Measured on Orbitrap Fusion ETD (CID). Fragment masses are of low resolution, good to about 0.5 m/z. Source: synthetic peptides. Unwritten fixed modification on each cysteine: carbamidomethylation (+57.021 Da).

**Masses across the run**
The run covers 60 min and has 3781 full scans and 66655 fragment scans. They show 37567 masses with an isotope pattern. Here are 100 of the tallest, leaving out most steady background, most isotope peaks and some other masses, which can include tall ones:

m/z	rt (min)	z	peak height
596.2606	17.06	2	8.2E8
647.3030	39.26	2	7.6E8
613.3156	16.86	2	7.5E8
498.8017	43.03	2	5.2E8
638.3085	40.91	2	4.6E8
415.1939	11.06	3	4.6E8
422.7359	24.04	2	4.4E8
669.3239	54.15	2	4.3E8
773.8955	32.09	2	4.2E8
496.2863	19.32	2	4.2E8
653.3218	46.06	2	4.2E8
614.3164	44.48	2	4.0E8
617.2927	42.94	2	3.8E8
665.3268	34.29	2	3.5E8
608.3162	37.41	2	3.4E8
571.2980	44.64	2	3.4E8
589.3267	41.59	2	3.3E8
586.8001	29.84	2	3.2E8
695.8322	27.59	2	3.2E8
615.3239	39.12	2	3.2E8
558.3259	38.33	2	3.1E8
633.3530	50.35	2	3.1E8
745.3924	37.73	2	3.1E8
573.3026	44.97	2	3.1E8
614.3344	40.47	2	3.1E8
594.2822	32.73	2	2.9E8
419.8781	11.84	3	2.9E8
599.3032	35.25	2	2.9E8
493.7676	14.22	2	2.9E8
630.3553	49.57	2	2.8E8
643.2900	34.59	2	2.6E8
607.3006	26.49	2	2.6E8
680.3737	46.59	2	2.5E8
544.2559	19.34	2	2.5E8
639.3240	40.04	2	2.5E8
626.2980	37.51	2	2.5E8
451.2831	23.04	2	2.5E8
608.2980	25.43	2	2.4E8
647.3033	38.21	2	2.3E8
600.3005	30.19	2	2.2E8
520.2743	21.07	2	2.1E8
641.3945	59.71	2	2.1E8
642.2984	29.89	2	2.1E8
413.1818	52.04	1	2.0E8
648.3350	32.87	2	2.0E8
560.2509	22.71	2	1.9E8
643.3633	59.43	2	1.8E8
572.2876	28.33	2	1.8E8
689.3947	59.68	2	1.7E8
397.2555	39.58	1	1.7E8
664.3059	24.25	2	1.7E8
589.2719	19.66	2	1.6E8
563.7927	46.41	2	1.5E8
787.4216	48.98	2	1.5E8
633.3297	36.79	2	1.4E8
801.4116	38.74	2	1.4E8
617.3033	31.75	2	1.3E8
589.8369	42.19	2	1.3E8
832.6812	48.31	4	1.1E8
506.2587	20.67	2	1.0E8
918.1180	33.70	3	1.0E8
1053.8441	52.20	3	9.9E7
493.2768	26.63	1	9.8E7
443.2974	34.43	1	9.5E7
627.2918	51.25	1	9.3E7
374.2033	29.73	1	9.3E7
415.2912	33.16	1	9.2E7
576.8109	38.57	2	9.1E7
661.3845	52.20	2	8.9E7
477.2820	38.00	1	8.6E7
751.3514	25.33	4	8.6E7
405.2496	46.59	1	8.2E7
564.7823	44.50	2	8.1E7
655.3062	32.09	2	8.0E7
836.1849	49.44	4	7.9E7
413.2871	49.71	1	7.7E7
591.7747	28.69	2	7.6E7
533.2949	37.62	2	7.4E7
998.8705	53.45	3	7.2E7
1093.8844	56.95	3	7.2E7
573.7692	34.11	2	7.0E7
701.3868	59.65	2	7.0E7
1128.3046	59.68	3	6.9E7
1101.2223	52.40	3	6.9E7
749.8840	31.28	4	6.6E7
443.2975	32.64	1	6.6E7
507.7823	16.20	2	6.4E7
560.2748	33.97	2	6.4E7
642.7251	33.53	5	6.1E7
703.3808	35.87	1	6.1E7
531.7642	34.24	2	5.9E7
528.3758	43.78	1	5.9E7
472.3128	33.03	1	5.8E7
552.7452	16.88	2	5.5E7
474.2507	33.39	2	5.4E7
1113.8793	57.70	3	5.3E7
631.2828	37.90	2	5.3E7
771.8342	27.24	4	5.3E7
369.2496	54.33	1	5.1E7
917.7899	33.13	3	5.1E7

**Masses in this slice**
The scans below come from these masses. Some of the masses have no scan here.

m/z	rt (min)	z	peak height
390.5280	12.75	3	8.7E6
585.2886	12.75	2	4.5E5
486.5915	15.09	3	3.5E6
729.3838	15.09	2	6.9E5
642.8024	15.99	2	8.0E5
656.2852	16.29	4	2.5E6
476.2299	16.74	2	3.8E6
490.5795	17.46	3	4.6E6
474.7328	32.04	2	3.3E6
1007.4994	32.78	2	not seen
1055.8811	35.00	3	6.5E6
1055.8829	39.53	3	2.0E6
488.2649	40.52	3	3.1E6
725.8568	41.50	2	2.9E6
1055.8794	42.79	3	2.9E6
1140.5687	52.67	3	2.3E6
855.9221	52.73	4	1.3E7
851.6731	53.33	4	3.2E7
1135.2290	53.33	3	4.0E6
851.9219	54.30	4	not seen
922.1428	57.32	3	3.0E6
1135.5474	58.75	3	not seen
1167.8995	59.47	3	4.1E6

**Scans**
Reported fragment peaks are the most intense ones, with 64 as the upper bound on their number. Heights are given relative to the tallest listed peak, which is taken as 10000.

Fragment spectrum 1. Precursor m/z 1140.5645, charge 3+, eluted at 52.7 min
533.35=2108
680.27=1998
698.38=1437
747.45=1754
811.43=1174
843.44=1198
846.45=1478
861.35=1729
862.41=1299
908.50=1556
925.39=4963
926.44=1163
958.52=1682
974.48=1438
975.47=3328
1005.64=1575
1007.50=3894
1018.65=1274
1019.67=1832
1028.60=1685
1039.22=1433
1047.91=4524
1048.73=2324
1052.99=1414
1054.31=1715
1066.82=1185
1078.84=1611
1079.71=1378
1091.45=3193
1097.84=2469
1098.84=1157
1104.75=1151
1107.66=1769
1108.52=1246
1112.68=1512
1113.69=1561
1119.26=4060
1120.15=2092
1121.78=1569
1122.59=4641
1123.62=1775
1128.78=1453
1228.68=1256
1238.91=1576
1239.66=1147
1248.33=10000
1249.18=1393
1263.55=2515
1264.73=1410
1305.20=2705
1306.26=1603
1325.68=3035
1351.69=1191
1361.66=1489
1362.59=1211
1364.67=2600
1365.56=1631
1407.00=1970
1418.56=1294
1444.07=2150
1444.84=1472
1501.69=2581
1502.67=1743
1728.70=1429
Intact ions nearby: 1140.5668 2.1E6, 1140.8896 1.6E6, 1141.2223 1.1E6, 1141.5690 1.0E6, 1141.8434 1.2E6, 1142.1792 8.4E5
Proposed peptides: {"M[Oxidation]GEHNLLNPGFVGPLVNIHTGDTFYFPNFR": "high"}
Fragment annotation: {"y4": 533.35, "y5 or b6-H2O": 680.27, "b6": 698.38, "b7": 811.43, "y6": 843.44, "b16++": 846.45, "b8": 925.39, "b8 isotope": 926.44, "y17++ or b19-H2O++": 1019.67, "b19++": 1028.60, "y18++": 1047.91, "y8": 1091.45, "y19++": 1097.84, "b21++": 1107.66, "y22++": 1248.33, "y10": 1263.55, "y10 isotope": 1264.73, "y23++": 1305.20, "b12": 1325.68, "y24++ or b25-H2O++": 1361.66, "y11": 1364.67, "y11 isotope": 1365.56, "y25++": 1418.56, "b26++": 1444.07, "y12": 1501.69, "y12 isotope": 1502.67, "y14": 1728.70}

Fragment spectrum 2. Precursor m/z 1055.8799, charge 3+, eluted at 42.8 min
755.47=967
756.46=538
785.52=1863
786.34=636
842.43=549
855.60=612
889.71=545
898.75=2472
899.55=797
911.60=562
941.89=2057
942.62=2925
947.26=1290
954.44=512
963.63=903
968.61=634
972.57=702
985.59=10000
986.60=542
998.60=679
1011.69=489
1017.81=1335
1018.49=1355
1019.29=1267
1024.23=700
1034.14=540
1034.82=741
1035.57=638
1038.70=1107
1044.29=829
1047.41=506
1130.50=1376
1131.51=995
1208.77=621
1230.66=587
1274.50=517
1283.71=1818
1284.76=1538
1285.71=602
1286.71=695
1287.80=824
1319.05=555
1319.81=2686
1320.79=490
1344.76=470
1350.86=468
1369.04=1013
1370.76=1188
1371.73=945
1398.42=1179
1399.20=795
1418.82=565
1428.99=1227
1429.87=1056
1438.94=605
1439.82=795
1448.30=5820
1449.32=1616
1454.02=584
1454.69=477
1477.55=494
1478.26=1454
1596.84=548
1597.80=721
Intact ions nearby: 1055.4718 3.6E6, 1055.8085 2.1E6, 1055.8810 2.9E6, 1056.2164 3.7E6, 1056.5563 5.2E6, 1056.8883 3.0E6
Proposed peptides: {"Q[Deamidated]AVVPLNKM[Oxidation]TAISPEPQTLASTEQNEVPR": "low", "QAVVPLN[Deamidated]KM[Oxidation]TAISPEPQTLASTEQNEVPR": "very low", "QAVVPLNKM[Oxidation]TAISPEPQTLASTEQNEVPR at M+1": "very low"}
Fragment annotation (top candidate): {"y14++": 785.52, "y16++": 898.75, "b17++": 911.60, "y17++": 941.89, "y8-H2O": 954.44, "y8": 972.57, "b19++": 1018.49, "y19++": 1034.14, "y10": 1130.50, "y10 isotope": 1131.51, "b12": 1283.71, "b12 isotope": 1284.76, "y12": 1344.76, "b13": 1370.76, "b13 isotope": 1371.73, "b26++": 1398.42, "y13-H2O": 1454.69, "b15": 1596.84}

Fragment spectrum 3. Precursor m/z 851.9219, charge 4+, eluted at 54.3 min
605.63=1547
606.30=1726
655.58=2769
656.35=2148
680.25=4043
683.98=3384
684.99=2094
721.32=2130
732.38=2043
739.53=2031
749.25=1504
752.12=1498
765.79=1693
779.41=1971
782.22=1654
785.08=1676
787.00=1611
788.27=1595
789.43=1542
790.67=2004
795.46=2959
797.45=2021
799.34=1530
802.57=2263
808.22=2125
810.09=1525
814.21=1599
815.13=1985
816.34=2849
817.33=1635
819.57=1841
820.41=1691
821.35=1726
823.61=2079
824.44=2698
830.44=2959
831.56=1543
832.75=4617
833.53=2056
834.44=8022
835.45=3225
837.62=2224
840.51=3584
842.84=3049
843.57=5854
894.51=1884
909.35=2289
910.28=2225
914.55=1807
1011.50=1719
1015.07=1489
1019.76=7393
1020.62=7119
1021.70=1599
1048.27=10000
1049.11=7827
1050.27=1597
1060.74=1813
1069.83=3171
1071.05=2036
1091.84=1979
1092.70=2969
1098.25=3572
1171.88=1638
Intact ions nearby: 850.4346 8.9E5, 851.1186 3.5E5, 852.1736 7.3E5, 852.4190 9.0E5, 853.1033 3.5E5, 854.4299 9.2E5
Proposed peptides: {"MGEHNLLNPGFVGPLVNIHTGDTFYFPNFR at M+1": "medium"}
Fragment annotation: {"y5": 680.25, "b13++": 683.98, "b14++ or y19+++": 732.38, "b7": 795.46, "y22+++": 832.75, "y6": 843.57, "b8": 909.35, "y15++": 914.55, "y17++": 1019.76, "y18++": 1048.27}

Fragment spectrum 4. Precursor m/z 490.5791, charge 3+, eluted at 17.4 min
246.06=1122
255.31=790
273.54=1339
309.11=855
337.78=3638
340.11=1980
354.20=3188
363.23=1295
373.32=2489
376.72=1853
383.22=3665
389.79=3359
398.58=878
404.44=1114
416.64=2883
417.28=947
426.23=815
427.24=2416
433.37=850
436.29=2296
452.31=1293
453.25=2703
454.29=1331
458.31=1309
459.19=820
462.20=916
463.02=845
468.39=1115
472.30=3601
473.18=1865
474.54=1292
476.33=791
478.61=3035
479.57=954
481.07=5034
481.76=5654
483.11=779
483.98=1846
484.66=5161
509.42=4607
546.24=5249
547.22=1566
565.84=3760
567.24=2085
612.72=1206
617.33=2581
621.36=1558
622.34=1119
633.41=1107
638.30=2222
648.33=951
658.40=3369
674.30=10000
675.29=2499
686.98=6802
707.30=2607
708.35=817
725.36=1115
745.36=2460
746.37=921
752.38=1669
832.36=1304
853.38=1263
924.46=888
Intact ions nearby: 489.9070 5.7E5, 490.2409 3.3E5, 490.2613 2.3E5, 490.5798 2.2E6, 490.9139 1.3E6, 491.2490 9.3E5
Proposed peptides: {"PGGQLGGASAGAYHAR": "high"}
Fragment annotation: {"y2": 246.06, "y6++": 337.78, "b4": 340.11, "b9-H2O++": 354.20, "b9++": 363.23, "y7++": 373.32, "y3": 383.22, "b10-H2O++": 389.79, "y8++": 416.64, "b11++": 427.24, "y9++": 452.31, "b5": 453.25, "y10++": 481.07, "precursor-H2O+++": 484.66, "y11++": 509.42, "y4": 546.24, "y4 isotope": 547.22, "y12++": 565.84, "b7": 567.24, "b14++": 612.72, "y5": 617.33, "b8": 638.30, "b15++": 648.33, "y14++": 658.40, "y6": 674.30, "y6 isotope": 675.29, "y15++": 686.98, "b9-H2O": 707.30, "b9-H2O isotope": 708.35, "b9": 725.36, "y7": 745.36, "y7 isotope": 746.37, "y8": 832.36, "b11": 853.38, "b12": 924.46}

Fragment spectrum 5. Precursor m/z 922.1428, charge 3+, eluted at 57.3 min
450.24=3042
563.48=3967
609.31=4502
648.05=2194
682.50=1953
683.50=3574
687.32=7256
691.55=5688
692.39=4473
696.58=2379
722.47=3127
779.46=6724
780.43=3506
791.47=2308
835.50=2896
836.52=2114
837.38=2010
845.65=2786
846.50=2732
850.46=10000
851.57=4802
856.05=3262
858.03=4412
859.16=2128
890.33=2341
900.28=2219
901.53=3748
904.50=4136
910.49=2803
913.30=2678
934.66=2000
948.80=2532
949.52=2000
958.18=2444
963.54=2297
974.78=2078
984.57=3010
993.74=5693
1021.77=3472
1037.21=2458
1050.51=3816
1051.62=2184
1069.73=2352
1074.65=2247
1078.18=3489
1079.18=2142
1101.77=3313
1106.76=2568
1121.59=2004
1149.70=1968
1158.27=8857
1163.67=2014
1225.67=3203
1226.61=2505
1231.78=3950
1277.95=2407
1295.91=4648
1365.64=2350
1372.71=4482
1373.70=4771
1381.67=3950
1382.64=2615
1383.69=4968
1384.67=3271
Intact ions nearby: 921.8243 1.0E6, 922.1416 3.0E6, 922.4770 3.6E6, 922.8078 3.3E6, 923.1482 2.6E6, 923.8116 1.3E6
Proposed peptides: {"PLALSYLCHAVSAPYASLASELFQR": "high"}
Fragment annotation: {"y3": 450.24, "y4": 563.48, "b12-H2O++": 648.05, "y12-H2O++": 682.50, "y12++": 691.55, "y6": 779.46, "y6 isotope": 780.43, "y7": 850.46, "y7 isotope": 851.57, "b16++": 858.03, "b17++": 901.53, "b18++": 958.18, "y8": 963.54, "b19++": 993.74, "b20++": 1037.21, "y9": 1050.51, "y9 isotope": 1051.62, "b21++": 1101.77, "y10": 1121.59, "b22++": 1158.27, "b11": 1225.67, "b11 isotope": 1226.61, "b23++": 1231.78, "y23++": 1277.95, "b24++": 1295.91, "y12": 1381.67, "y12 isotope": 1382.64, "b13": 1383.69, "b13 isotope": 1384.67}

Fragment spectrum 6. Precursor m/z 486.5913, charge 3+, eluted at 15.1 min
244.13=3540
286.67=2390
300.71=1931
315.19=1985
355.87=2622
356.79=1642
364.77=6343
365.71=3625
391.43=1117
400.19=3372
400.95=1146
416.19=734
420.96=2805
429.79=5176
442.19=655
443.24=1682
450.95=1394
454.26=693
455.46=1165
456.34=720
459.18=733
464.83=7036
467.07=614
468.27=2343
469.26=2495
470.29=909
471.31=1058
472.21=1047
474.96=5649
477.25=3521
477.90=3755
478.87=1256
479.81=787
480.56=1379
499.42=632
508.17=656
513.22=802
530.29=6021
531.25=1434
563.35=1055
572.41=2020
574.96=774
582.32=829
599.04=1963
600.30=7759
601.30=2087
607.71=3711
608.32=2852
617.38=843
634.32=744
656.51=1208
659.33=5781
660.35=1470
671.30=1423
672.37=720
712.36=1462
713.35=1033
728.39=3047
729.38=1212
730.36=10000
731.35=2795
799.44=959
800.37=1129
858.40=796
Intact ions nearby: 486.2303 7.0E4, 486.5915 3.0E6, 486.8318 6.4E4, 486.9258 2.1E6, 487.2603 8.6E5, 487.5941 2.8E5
Proposed peptides: {"KTGEALQAESQAPK": "high"}
Fragment annotation: {"y2": 244.13, "b6++": 300.71, "y3": 315.19, "b7-H2O++": 355.87, "b7++": 364.77, "b8++": 400.19, "b4": 416.19, "y8++": 429.79, "y4": 443.24, "b9++": 464.83, "b5-H2O": 469.26, "b5-H2O isotope": 470.29, "b10-H2O++": 499.42, "b10++": 508.17, "y5": 530.29, "y5 isotope": 531.25, "b11-H2O++": 563.35, "b11++": 572.41, "b6-H2O": 582.32, "b6": 600.30, "b6 isotope": 601.30, "b12++": 607.71, "b13++ or y13-H2O++": 656.51, "y6": 659.33, "y6 isotope": 660.35, "b7": 728.39, "b7 isotope": 729.38, "y7": 730.36, "y7 isotope": 731.35, "b8": 799.44, "y8": 858.40}

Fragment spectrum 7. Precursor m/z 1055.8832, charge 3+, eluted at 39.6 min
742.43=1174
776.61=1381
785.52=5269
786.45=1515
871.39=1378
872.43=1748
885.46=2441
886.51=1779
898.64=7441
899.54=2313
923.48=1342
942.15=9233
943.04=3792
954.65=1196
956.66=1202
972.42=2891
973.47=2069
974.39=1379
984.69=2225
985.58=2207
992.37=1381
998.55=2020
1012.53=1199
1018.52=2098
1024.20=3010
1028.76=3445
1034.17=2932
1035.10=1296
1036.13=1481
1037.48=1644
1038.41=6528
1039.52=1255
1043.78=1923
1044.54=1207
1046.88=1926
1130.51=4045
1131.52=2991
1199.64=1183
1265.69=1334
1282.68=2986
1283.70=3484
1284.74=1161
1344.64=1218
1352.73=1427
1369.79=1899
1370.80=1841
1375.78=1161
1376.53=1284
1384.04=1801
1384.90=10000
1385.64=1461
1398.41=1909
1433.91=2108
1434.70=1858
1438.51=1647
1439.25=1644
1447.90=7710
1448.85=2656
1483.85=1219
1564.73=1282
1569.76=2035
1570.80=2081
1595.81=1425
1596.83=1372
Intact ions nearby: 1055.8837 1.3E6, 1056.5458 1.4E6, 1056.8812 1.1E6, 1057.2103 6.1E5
Proposed peptides: {"QAVVPLNKM[Oxidation]TAISPEPQTLASTEQNEVPR at M+1": "medium", "Q[Deamidated]AVVPLNKM[Oxidation]TAISPEPQTLASTEQNEVPR": "very low", "QAVVPLN[Deamidated]KM[Oxidation]TAISPEPQTLASTEQNEVPR": "very low"}
Fragment annotation (top candidate): {"y6": 742.43, "y14++": 785.52, "y7": 871.39, "y16++": 898.64, "y17++": 942.15, "y8": 972.42, "y8 isotope": 973.47, "y18++": 998.55, "y19++": 1034.17, "y10": 1130.51, "y10 isotope": 1131.52, "b12-NH3": 1265.69, "b12": 1282.68, "y12": 1344.64, "b13-NH3": 1352.73, "b13": 1369.79, "b13 isotope": 1370.80, "y25++": 1384.04, "y26++": 1433.91, "y14": 1569.76, "y14 isotope": 1570.80, "b15": 1595.81, "b15 isotope": 1596.83}

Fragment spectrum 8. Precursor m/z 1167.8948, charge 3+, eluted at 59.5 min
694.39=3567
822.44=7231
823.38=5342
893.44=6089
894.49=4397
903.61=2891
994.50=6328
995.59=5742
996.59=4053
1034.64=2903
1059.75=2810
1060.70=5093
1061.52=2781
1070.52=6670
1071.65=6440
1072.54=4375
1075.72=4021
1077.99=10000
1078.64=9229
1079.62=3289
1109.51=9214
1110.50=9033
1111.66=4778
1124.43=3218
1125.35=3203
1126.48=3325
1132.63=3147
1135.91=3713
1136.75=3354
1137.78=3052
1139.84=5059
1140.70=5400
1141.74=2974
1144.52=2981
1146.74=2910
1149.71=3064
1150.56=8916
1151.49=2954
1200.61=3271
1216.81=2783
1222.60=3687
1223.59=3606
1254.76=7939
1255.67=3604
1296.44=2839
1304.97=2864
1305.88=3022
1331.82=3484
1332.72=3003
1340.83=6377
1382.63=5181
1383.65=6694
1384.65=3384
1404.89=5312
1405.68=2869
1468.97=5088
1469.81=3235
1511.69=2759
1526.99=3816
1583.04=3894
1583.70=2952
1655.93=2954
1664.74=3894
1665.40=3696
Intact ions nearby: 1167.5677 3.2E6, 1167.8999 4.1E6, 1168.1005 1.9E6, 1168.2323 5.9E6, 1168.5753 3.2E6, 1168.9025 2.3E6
Proposed peptides: {"GPLTFR[Deamidated]DVAIEFSLEEWQCLDTAQQDLYR": "low", "GPLTFRDVAIEFSLEEWQ[Deamidated]CLDTAQQDLYR": "very low"}
Too few site-determining ions to place the modification firmly.
Fragment annotation (top candidate): {"y5": 694.39, "y6": 822.44, "y7": 893.44, "y7 isotope": 894.49, "b16++": 903.61, "y8": 994.50, "y16++": 1034.64, "b18++": 1060.70, "y17++": 1077.99, "y9": 1109.51, "b19++": 1140.70, "b11": 1200.61, "y10": 1222.60, "b21++": 1254.76, "b22-H2O++ or b22-NH3++": 1296.44, "b22++": 1304.97, "b23++": 1340.83, "y11": 1382.63, "b24++": 1404.89, "b25++": 1468.97, "b27++": 1583.04, "b28++": 1664.74}

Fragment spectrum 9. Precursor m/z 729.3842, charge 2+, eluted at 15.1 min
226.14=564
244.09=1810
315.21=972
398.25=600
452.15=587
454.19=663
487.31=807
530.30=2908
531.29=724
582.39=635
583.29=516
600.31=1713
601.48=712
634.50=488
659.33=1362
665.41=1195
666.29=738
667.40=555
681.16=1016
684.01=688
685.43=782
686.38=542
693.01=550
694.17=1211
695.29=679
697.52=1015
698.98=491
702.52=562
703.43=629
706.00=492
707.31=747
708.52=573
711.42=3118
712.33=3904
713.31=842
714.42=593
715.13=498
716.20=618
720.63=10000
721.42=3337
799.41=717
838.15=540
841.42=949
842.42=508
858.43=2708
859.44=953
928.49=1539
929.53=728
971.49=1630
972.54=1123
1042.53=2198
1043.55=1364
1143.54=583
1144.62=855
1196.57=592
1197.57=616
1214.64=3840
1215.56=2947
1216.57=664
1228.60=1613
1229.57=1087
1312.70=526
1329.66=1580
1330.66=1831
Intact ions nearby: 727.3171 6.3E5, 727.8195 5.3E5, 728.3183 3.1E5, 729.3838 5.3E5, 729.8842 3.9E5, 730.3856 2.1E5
Same neutral mass as scan 6, at another charge and at about the same time. Recurring here: scan 6's b6, b8, y2, y3, y5, y6 and y8.
Proposed peptides: {"KTGEALQAESQAPK": "high"}
Fragment annotation: {"y2-H2O": 226.14, "y2": 244.09, "y3": 315.21, "b4-H2O": 398.25, "b5": 487.31, "y5": 530.30, "y5 isotope": 531.29, "b6-H2O": 582.39, "b6": 600.31, "b6 isotope": 601.48, "y6": 659.33, "y13++": 665.41, "b7-NH3": 711.42, "y7-H2O": 712.33, "precursor-H2O++": 720.63, "b8": 799.41, "y8-NH3": 841.42, "y8-NH3 isotope": 842.42, "y8": 858.43, "y8 isotope": 859.44, "b9": 928.49, "b9 isotope": 929.53, "y9": 971.49, "y9 isotope": 972.54, "y10": 1042.53, "y10 isotope": 1043.55, "b11": 1143.54, "b12-H2O": 1196.57, "b12-NH3": 1197.57, "b12": 1214.64, "b12 isotope": 1215.56, "y12": 1228.60, "y12 isotope": 1229.57, "y13-NH3": 1312.70, "y13": 1329.66}

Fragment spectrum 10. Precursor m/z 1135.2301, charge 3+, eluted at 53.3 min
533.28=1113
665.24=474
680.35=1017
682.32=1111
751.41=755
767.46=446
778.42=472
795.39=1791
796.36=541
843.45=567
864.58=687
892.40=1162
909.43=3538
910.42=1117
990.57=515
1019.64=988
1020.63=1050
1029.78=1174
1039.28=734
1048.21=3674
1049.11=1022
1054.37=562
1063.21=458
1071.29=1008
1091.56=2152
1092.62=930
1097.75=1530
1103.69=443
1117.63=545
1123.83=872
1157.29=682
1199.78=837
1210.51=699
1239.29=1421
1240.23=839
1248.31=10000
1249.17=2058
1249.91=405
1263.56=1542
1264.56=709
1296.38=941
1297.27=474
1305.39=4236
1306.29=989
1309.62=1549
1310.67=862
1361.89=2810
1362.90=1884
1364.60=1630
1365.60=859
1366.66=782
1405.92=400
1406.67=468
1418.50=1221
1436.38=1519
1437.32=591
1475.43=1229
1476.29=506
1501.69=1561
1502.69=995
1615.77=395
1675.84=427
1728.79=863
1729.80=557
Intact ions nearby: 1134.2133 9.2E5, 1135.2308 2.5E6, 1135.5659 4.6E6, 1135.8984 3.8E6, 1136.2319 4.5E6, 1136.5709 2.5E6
Relative to scan 1, the neutral mass is about 16.00 Da lighter. Recurring here: that scan's y11, y12, y14, y18++, y19++, y22++, y23++ and y25++. Moved by the same mass, divided by the ion's charge: scan 1's b6 to 682.32, b7 to 795.39, b8 to 909.43, b12 to 1309.62, b19++ to 1020.63.
Proposed peptides: {"MGEHNLLNPGFVGPLVNIHTGDTFYFPNFR": "high"}
Fragment annotation: {"y4": 533.28, "b6-NH3": 665.24, "y5": 680.35, "b6": 682.32, "y12++": 751.41, "a7": 767.46, "b7-NH3": 778.42, "b7": 795.39, "b7 isotope": 796.36, "y6": 843.45, "b8-NH3": 892.40, "b8": 909.43, "b8 isotope": 910.42, "y7": 990.57, "y17++": 1019.64, "b19++": 1020.63, "y27+++": 1029.78, "y18++": 1048.21, "b20++": 1071.29, "y8": 1091.56, "y8 isotope": 1092.62, "y19++": 1097.75, "b22++": 1157.29, "y21++": 1199.78, "b11": 1210.51, "y22-H2O++": 1239.29, "y22++": 1248.31, "y10": 1263.56, "y10 isotope": 1264.56, "y23-H2O++": 1296.38, "y23++": 1305.39, "b12": 1309.62, "b12 isotope": 1310.67, "y24++": 1361.89, "y11": 1364.60, "y11 isotope": 1365.60, "y25++": 1418.50, "b26++": 1436.38, "y26++": 1475.43, "y12": 1501.69, "y12 isotope": 1502.69, "b29++": 1615.77, "b16": 1675.84, "y14": 1728.79, "y14 isotope": 1729.80}

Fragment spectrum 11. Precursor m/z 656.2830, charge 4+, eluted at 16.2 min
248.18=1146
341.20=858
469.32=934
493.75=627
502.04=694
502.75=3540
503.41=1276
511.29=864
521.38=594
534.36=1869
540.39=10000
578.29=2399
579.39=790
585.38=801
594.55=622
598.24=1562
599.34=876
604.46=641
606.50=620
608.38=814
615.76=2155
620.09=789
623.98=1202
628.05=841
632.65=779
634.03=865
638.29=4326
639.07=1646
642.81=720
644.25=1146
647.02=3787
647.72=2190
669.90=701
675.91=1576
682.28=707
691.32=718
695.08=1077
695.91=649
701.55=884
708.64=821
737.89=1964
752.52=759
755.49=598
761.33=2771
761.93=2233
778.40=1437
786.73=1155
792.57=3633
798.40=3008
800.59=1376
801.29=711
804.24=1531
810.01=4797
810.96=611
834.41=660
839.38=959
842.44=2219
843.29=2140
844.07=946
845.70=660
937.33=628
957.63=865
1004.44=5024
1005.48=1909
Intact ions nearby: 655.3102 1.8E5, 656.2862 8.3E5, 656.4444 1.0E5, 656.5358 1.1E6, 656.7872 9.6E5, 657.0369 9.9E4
Proposed peptides: {"PDQAADSDHPSSAHSDPESLGGTDTK": "high"}
Fragment annotation: {"y2": 248.18, "b3": 341.20, "b9++": 469.32, "y10++": 502.75, "y5": 521.38, "b16+++": 540.39, "y6": 578.29, "y6 isotope": 579.39, "b6": 598.24, "y19+++": 647.02, "y20+++": 675.91, "y7": 691.32, "y22+++": 737.89, "b15++": 752.52, "y8-NH3 or y23+++": 761.33, "y8": 778.40, "b24+++": 792.57, "y24+++": 804.24, "b16++": 810.01, "y17-H2O++": 834.41, "b9": 937.33, "b19-H2O++": 957.63, "y10": 1004.44, "y10 isotope": 1005.48}

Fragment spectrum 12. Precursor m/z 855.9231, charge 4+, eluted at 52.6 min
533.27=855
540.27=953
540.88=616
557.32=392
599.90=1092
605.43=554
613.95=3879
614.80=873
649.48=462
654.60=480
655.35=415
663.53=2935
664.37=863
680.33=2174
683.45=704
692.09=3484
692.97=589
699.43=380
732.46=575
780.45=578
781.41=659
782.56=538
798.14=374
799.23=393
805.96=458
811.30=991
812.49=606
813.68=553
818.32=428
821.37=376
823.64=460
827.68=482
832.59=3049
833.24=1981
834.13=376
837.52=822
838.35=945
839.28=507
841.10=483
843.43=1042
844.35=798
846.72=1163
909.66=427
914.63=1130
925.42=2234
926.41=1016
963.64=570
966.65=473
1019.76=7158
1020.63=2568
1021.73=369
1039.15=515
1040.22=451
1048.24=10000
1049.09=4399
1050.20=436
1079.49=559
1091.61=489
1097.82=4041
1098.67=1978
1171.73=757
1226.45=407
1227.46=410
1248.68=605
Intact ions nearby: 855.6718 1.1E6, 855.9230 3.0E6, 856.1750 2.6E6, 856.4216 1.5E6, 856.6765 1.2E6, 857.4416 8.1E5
Proposed peptides: {"M[Oxidation]GEHNLLNPGFVGPLVNIHTGDTFYFPNFR at M+1": "fairly high"}
Fragment annotation: {"y4": 533.27, "b10++": 540.27, "b11++": 613.95, "b12++": 663.53, "y5": 680.33, "b13++": 692.09, "b7": 811.30, "b7 isotope": 812.49, "y22+++": 832.59, "b16-H2O++": 837.52, "y6": 843.43, "b16++": 846.72, "y15++": 914.63, "b8": 925.42, "b8 isotope": 926.41, "y17++": 1019.76, "y18++": 1048.24, "b10": 1079.49, "y8": 1091.61, "y19++": 1097.82, "b11": 1226.45}

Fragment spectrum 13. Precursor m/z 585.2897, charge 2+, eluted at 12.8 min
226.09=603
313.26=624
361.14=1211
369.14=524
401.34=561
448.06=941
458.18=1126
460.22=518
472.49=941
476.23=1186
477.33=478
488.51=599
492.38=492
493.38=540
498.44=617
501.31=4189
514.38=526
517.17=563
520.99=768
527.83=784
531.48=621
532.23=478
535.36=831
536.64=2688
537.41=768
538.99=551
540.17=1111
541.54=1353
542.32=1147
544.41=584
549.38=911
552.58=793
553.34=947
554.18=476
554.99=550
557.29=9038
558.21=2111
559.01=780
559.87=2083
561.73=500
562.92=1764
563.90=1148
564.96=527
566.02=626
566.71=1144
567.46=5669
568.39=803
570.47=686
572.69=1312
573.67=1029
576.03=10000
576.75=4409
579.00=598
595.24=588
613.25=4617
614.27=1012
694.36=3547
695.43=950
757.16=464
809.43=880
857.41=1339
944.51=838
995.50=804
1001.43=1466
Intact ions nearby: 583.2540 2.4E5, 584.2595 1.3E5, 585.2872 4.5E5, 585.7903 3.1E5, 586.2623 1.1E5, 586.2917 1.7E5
Proposed peptides: {"PAGSYHPVGER": "high"}
Fragment annotation: {"b3": 226.09, "b4": 313.26, "y3": 361.14, "b5-H2O": 458.18, "y4": 460.22, "b5": 476.23, "b5 isotope": 477.33, "y9++": 501.31, "y5": 557.29, "y5 isotope": 558.21, "precursor-H2O++": 576.03, "b6-H2O": 595.24, "b6": 613.25, "b6 isotope": 614.27, "y6": 694.36, "y6 isotope": 695.43, "b8": 809.43, "y7": 857.41, "y8": 944.51, "b10": 995.50, "y9": 1001.43}

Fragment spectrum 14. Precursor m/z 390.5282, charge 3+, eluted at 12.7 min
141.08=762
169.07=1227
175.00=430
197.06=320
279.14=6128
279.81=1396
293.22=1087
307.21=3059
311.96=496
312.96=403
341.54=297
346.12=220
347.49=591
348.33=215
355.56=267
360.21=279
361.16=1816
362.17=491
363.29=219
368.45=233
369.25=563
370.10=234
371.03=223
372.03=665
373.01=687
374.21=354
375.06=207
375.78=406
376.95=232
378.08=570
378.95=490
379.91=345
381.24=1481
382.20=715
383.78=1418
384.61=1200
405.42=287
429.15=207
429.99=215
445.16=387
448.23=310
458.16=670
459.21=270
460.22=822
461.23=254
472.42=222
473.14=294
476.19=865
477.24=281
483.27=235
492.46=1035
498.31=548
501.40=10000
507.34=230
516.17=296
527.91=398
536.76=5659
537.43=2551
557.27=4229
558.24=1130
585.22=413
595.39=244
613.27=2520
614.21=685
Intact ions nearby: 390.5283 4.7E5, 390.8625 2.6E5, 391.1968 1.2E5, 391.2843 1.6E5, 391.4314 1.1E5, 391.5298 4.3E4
Same neutral mass as scan 13, at another charge and at about the same time. Recurring here: scan 13's b5, b6, y3, y4, y5 and y9++.
Proposed peptides: {"PAGSYHPVGER": "high"}
Fragment annotation: {"a2": 141.08, "b2": 169.07, "y1": 175.00, "y5++": 279.14, "b6++": 307.21, "y3": 361.16, "y3 isotope": 362.17, "y4": 460.22, "y4 isotope": 461.23, "b5": 476.19, "b5 isotope": 477.24, "y9-H2O++": 492.46, "y9++": 501.40, "y10++": 536.76, "y5": 557.27, "y5 isotope": 558.24, "b6": 613.27, "b6 isotope": 614.21}

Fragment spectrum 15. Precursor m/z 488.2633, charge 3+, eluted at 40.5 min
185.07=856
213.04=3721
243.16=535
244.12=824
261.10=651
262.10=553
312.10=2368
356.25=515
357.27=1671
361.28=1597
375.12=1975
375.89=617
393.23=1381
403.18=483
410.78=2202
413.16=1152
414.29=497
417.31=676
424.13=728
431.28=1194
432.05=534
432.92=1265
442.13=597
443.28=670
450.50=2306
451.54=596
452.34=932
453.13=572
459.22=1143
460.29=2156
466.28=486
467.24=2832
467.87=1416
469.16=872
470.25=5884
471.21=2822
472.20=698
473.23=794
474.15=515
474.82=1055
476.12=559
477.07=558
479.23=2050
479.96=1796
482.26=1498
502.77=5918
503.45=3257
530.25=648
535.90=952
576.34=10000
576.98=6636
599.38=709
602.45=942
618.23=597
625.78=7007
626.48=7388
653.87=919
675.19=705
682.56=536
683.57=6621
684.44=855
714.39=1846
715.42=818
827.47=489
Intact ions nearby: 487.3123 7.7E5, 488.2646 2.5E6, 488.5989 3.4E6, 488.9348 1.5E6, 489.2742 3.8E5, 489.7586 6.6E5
Proposed peptides: {"PDVFAIAPFRSSR": "high"}
Fragment annotation: {"a2": 185.07, "b2": 213.04, "y2-H2O": 244.12, "b3": 312.10, "y6++": 375.12, "y7++": 410.78, "b4": 459.22, "y8++": 467.24, "b9++": 479.96, "precursor-H2O+++": 482.26, "y9++": 502.77, "b5": 530.25, "y10++": 576.34, "y11++": 625.78, "y12++": 683.57, "b7": 714.39, "b7 isotope": 715.42}

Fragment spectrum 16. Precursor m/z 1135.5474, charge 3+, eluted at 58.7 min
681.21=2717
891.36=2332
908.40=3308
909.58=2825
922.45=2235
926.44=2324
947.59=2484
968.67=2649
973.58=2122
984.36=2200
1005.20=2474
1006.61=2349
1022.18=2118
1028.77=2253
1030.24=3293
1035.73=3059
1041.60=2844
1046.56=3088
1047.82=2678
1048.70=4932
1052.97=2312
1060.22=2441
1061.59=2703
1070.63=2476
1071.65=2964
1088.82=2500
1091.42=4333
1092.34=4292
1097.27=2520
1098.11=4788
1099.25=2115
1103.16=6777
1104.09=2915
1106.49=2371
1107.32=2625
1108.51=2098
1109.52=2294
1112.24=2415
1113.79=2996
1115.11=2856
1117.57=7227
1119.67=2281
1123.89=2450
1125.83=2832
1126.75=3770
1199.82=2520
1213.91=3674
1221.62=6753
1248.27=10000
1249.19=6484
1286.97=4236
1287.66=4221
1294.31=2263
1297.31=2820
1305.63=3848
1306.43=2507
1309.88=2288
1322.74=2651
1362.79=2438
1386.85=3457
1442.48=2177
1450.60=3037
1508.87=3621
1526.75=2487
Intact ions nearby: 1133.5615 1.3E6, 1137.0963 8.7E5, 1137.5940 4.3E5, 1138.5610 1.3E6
Proposed peptides: {"MGEHNLLNPGFVGPLVNIHTGDTFYFPN[Deamidated]FR": "very low", "MGEHNLLNPGFVGPLVN[Deamidated]IHTGDTFYFPNFR": "very low"}
Too few site-determining ions to place the modification firmly.
Fragment annotation (top candidate): {"y5": 681.21, "b8-H2O": 891.36, "y26+++ or b27-H2O+++": 984.36, "b9": 1006.61, "b28+++": 1028.77, "y27+++": 1030.24, "y18++": 1048.70, "y19++": 1098.11, "y23++": 1305.63}

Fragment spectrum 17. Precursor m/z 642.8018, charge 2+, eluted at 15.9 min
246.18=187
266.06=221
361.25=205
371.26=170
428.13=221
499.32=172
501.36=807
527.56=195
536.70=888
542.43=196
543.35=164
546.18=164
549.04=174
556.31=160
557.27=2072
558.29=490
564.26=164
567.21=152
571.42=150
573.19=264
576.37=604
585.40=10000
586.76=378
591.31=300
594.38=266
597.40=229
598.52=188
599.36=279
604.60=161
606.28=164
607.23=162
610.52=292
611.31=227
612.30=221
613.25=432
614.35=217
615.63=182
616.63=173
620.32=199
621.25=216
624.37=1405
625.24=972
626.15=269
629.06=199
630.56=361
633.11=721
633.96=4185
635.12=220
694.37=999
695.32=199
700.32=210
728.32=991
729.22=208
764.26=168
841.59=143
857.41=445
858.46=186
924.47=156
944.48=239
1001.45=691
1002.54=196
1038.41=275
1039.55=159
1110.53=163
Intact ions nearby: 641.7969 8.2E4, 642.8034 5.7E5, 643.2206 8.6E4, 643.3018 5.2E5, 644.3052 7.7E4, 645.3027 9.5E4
Compared with scan 13, the neutral mass is about 115.02 Da heavier. Recurring here: scan 13's y3, y5, y6, y7, y8, y9 and y9++. Moved by the same mass: that scan's b4 to 428.13 (b5 here), b5 to 591.31 (b6 here), b6 to 728.32 (b7 here), b8 to 924.47 (b9 here), b10 to 1110.53 (b11 here).
Proposed peptides: {"DPAGSYHPVGER": "high"}
Fragment annotation: {"b3-H2O": 266.06, "y3": 361.25, "b5": 428.13, "y9++": 501.36, "y10++": 536.70, "y5": 557.27, "y5 isotope": 558.29, "b6-H2O": 573.19, "y11++": 585.40, "b6": 591.31, "precursor-H2O++": 633.96, "y6": 694.37, "y6 isotope": 695.32, "a7": 700.32, "b7": 728.32, "b7 isotope": 729.22, "y7": 857.41, "y7 isotope": 858.46, "b9": 924.47, "y8": 944.48, "y9": 1001.45, "y9 isotope": 1002.54, "b11": 1110.53}

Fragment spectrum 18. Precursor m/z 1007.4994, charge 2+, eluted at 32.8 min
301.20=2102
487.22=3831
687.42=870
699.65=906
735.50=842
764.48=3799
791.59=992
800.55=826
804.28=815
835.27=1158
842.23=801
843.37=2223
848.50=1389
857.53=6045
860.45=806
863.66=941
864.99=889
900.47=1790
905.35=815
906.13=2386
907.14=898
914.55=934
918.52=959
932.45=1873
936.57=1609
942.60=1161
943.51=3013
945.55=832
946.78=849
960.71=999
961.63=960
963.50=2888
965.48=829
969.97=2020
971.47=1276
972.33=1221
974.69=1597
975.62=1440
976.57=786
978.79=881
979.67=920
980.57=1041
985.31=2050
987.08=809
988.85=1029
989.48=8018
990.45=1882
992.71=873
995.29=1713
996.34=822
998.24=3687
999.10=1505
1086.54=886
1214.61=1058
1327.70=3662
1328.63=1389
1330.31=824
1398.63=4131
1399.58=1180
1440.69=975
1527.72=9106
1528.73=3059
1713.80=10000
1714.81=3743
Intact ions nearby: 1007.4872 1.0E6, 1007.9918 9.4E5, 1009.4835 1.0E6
Proposed peptides: {"TALSNSPHSRYLAEWPQG": "fairly high"}
Fragment annotation: {"y3": 301.20, "y4 or b5": 487.22, "y6": 687.42, "y13++ or b14++": 764.48, "b15++": 857.53, "y15++": 864.99, "b16++": 906.13, "y8": 963.50, "b17++": 969.97, "precursor-H2O++": 998.24, "b11": 1214.61, "b12": 1327.70, "b12 isotope": 1328.63, "b13": 1398.63, "b13 isotope": 1399.58, "y12": 1440.69, "y13": 1527.72, "y13 isotope": 1528.73, "b15": 1713.80, "b15 isotope": 1714.81}

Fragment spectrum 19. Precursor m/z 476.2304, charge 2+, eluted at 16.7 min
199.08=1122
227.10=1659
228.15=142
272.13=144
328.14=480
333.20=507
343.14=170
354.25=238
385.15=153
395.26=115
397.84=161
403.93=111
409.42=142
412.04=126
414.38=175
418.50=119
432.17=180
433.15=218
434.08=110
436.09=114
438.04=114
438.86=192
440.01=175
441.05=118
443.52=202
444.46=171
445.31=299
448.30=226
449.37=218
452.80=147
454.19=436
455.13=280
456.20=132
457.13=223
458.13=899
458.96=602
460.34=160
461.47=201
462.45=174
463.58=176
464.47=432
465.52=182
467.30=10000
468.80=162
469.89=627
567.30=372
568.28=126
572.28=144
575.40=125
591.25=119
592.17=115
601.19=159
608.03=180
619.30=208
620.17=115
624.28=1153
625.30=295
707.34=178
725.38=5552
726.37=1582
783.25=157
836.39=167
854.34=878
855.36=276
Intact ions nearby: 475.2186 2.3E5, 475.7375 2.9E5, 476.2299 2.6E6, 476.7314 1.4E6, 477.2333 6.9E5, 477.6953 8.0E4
Proposed peptides: {"PETGSFGTR": "high"}
Fragment annotation: {"a2": 199.08, "b2": 227.10, "b3": 328.14, "y3": 333.20, "b5-H2O": 454.19, "precursor-H2O++": 467.30, "y5": 567.30, "y5 isotope": 568.28, "b6": 619.30, "y6": 624.28, "y6 isotope": 625.30, "y7": 725.38, "y7 isotope": 726.37, "y8": 854.34, "y8 isotope": 855.36}

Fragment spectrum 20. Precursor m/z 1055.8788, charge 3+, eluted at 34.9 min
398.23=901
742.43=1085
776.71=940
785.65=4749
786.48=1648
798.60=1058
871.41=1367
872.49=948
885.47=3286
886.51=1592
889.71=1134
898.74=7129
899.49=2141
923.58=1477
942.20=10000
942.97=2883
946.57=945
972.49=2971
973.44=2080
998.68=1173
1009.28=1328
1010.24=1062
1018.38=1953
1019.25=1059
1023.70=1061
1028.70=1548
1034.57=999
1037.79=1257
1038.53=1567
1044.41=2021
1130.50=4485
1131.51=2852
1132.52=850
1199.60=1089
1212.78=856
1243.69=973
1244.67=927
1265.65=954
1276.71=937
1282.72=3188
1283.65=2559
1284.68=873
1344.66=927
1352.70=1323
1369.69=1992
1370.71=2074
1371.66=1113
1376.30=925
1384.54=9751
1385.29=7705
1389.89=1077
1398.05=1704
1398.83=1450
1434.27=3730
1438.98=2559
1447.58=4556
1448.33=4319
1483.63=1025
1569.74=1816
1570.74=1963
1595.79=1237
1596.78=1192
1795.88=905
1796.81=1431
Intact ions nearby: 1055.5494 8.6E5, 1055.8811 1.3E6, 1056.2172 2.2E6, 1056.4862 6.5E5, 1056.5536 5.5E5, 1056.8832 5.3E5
Proposed peptides: {"QAVVPLNKM[Oxidation]TAISPEPQ[Deamidated]TLASTEQNEVPR": "medium", "QAVVPLN[Deamidated]KM[Oxidation]TAISPEPQTLASTEQNEVPR": "very low"}
Too few site-determining ions to place the modification firmly.
Fragment annotation (top candidate): {"b4": 398.23, "y6": 742.43, "y14++": 785.65, "b15++": 798.60, "y7": 871.41, "y7 isotope": 872.49, "y16++": 898.74, "y25+++": 923.58, "y17++": 942.20, "y8": 972.49, "y8 isotope": 973.44, "b19++": 1018.38, "y19++": 1034.57, "y10": 1130.50, "y10 isotope": 1131.51, "b23++": 1212.78, "y11": 1243.69, "y11 isotope": 1244.67, "b12-NH3": 1265.65, "b24++": 1276.71, "b12": 1282.72, "b12 isotope": 1283.65, "y12": 1344.66, "b13-NH3": 1352.70, "b13": 1369.69, "b13 isotope": 1370.71, "y25++": 1384.54, "b26++": 1398.05, "y26++": 1434.27, "b27++": 1447.58, "y27++": 1483.63, "y14": 1570.74, "b15": 1595.79, "b15 isotope": 1596.78, "y16": 1796.81}

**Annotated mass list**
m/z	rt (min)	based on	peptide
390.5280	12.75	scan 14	PAGSYHPVGER
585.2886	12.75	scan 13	PAGSYHPVGER
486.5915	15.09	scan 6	KTGEALQAESQAPK
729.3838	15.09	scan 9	KTGEALQAESQAPK
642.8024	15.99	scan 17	DPAGSYHPVGER
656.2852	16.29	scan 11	PDQAADSDHPSSAHSDPESLGGTDTK
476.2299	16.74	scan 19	PETGSFGTR
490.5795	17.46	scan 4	PGGQLGGASAGAYHAR
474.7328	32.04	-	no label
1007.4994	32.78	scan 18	TALSNSPHSRYLAEWPQG
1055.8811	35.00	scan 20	QAVVPLNKM[Oxidation]TAISPEPQ[Deamidated]TLASTEQNEVPR (site uncertain)
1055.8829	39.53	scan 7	QAVVPLNKM[Oxidation]TAISPEPQTLASTEQNEVPR at M+1 (modification uncertain)
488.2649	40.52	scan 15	PDVFAIAPFRSSR
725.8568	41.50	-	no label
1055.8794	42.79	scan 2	Q[Deamidated]AVVPLNKM[Oxidation]TAISPEPQTLASTEQNEVPR (modification uncertain)
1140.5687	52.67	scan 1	M[Oxidation]GEHNLLNPGFVGPLVNIHTGDTFYFPNFR
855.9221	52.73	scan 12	M[Oxidation]GEHNLLNPGFVGPLVNIHTGDTFYFPNFR at M+1
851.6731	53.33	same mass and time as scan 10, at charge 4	MGEHNLLNPGFVGPLVNIHTGDTFYFPNFR
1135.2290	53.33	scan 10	MGEHNLLNPGFVGPLVNIHTGDTFYFPNFR
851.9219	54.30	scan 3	MGEHNLLNPGFVGPLVNIHTGDTFYFPNFR at M+1 (uncertain)
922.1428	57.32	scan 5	PLALSYLCHAVSAPYASLASELFQR
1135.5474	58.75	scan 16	MGEHNLLNPGFVGPLVNIHTGDTFYFPN[Deamidated]FR (only a guess)
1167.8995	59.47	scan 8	GPLTFR[Deamidated]DVAIEFSLEEWQCLDTAQQDLYR (uncertain)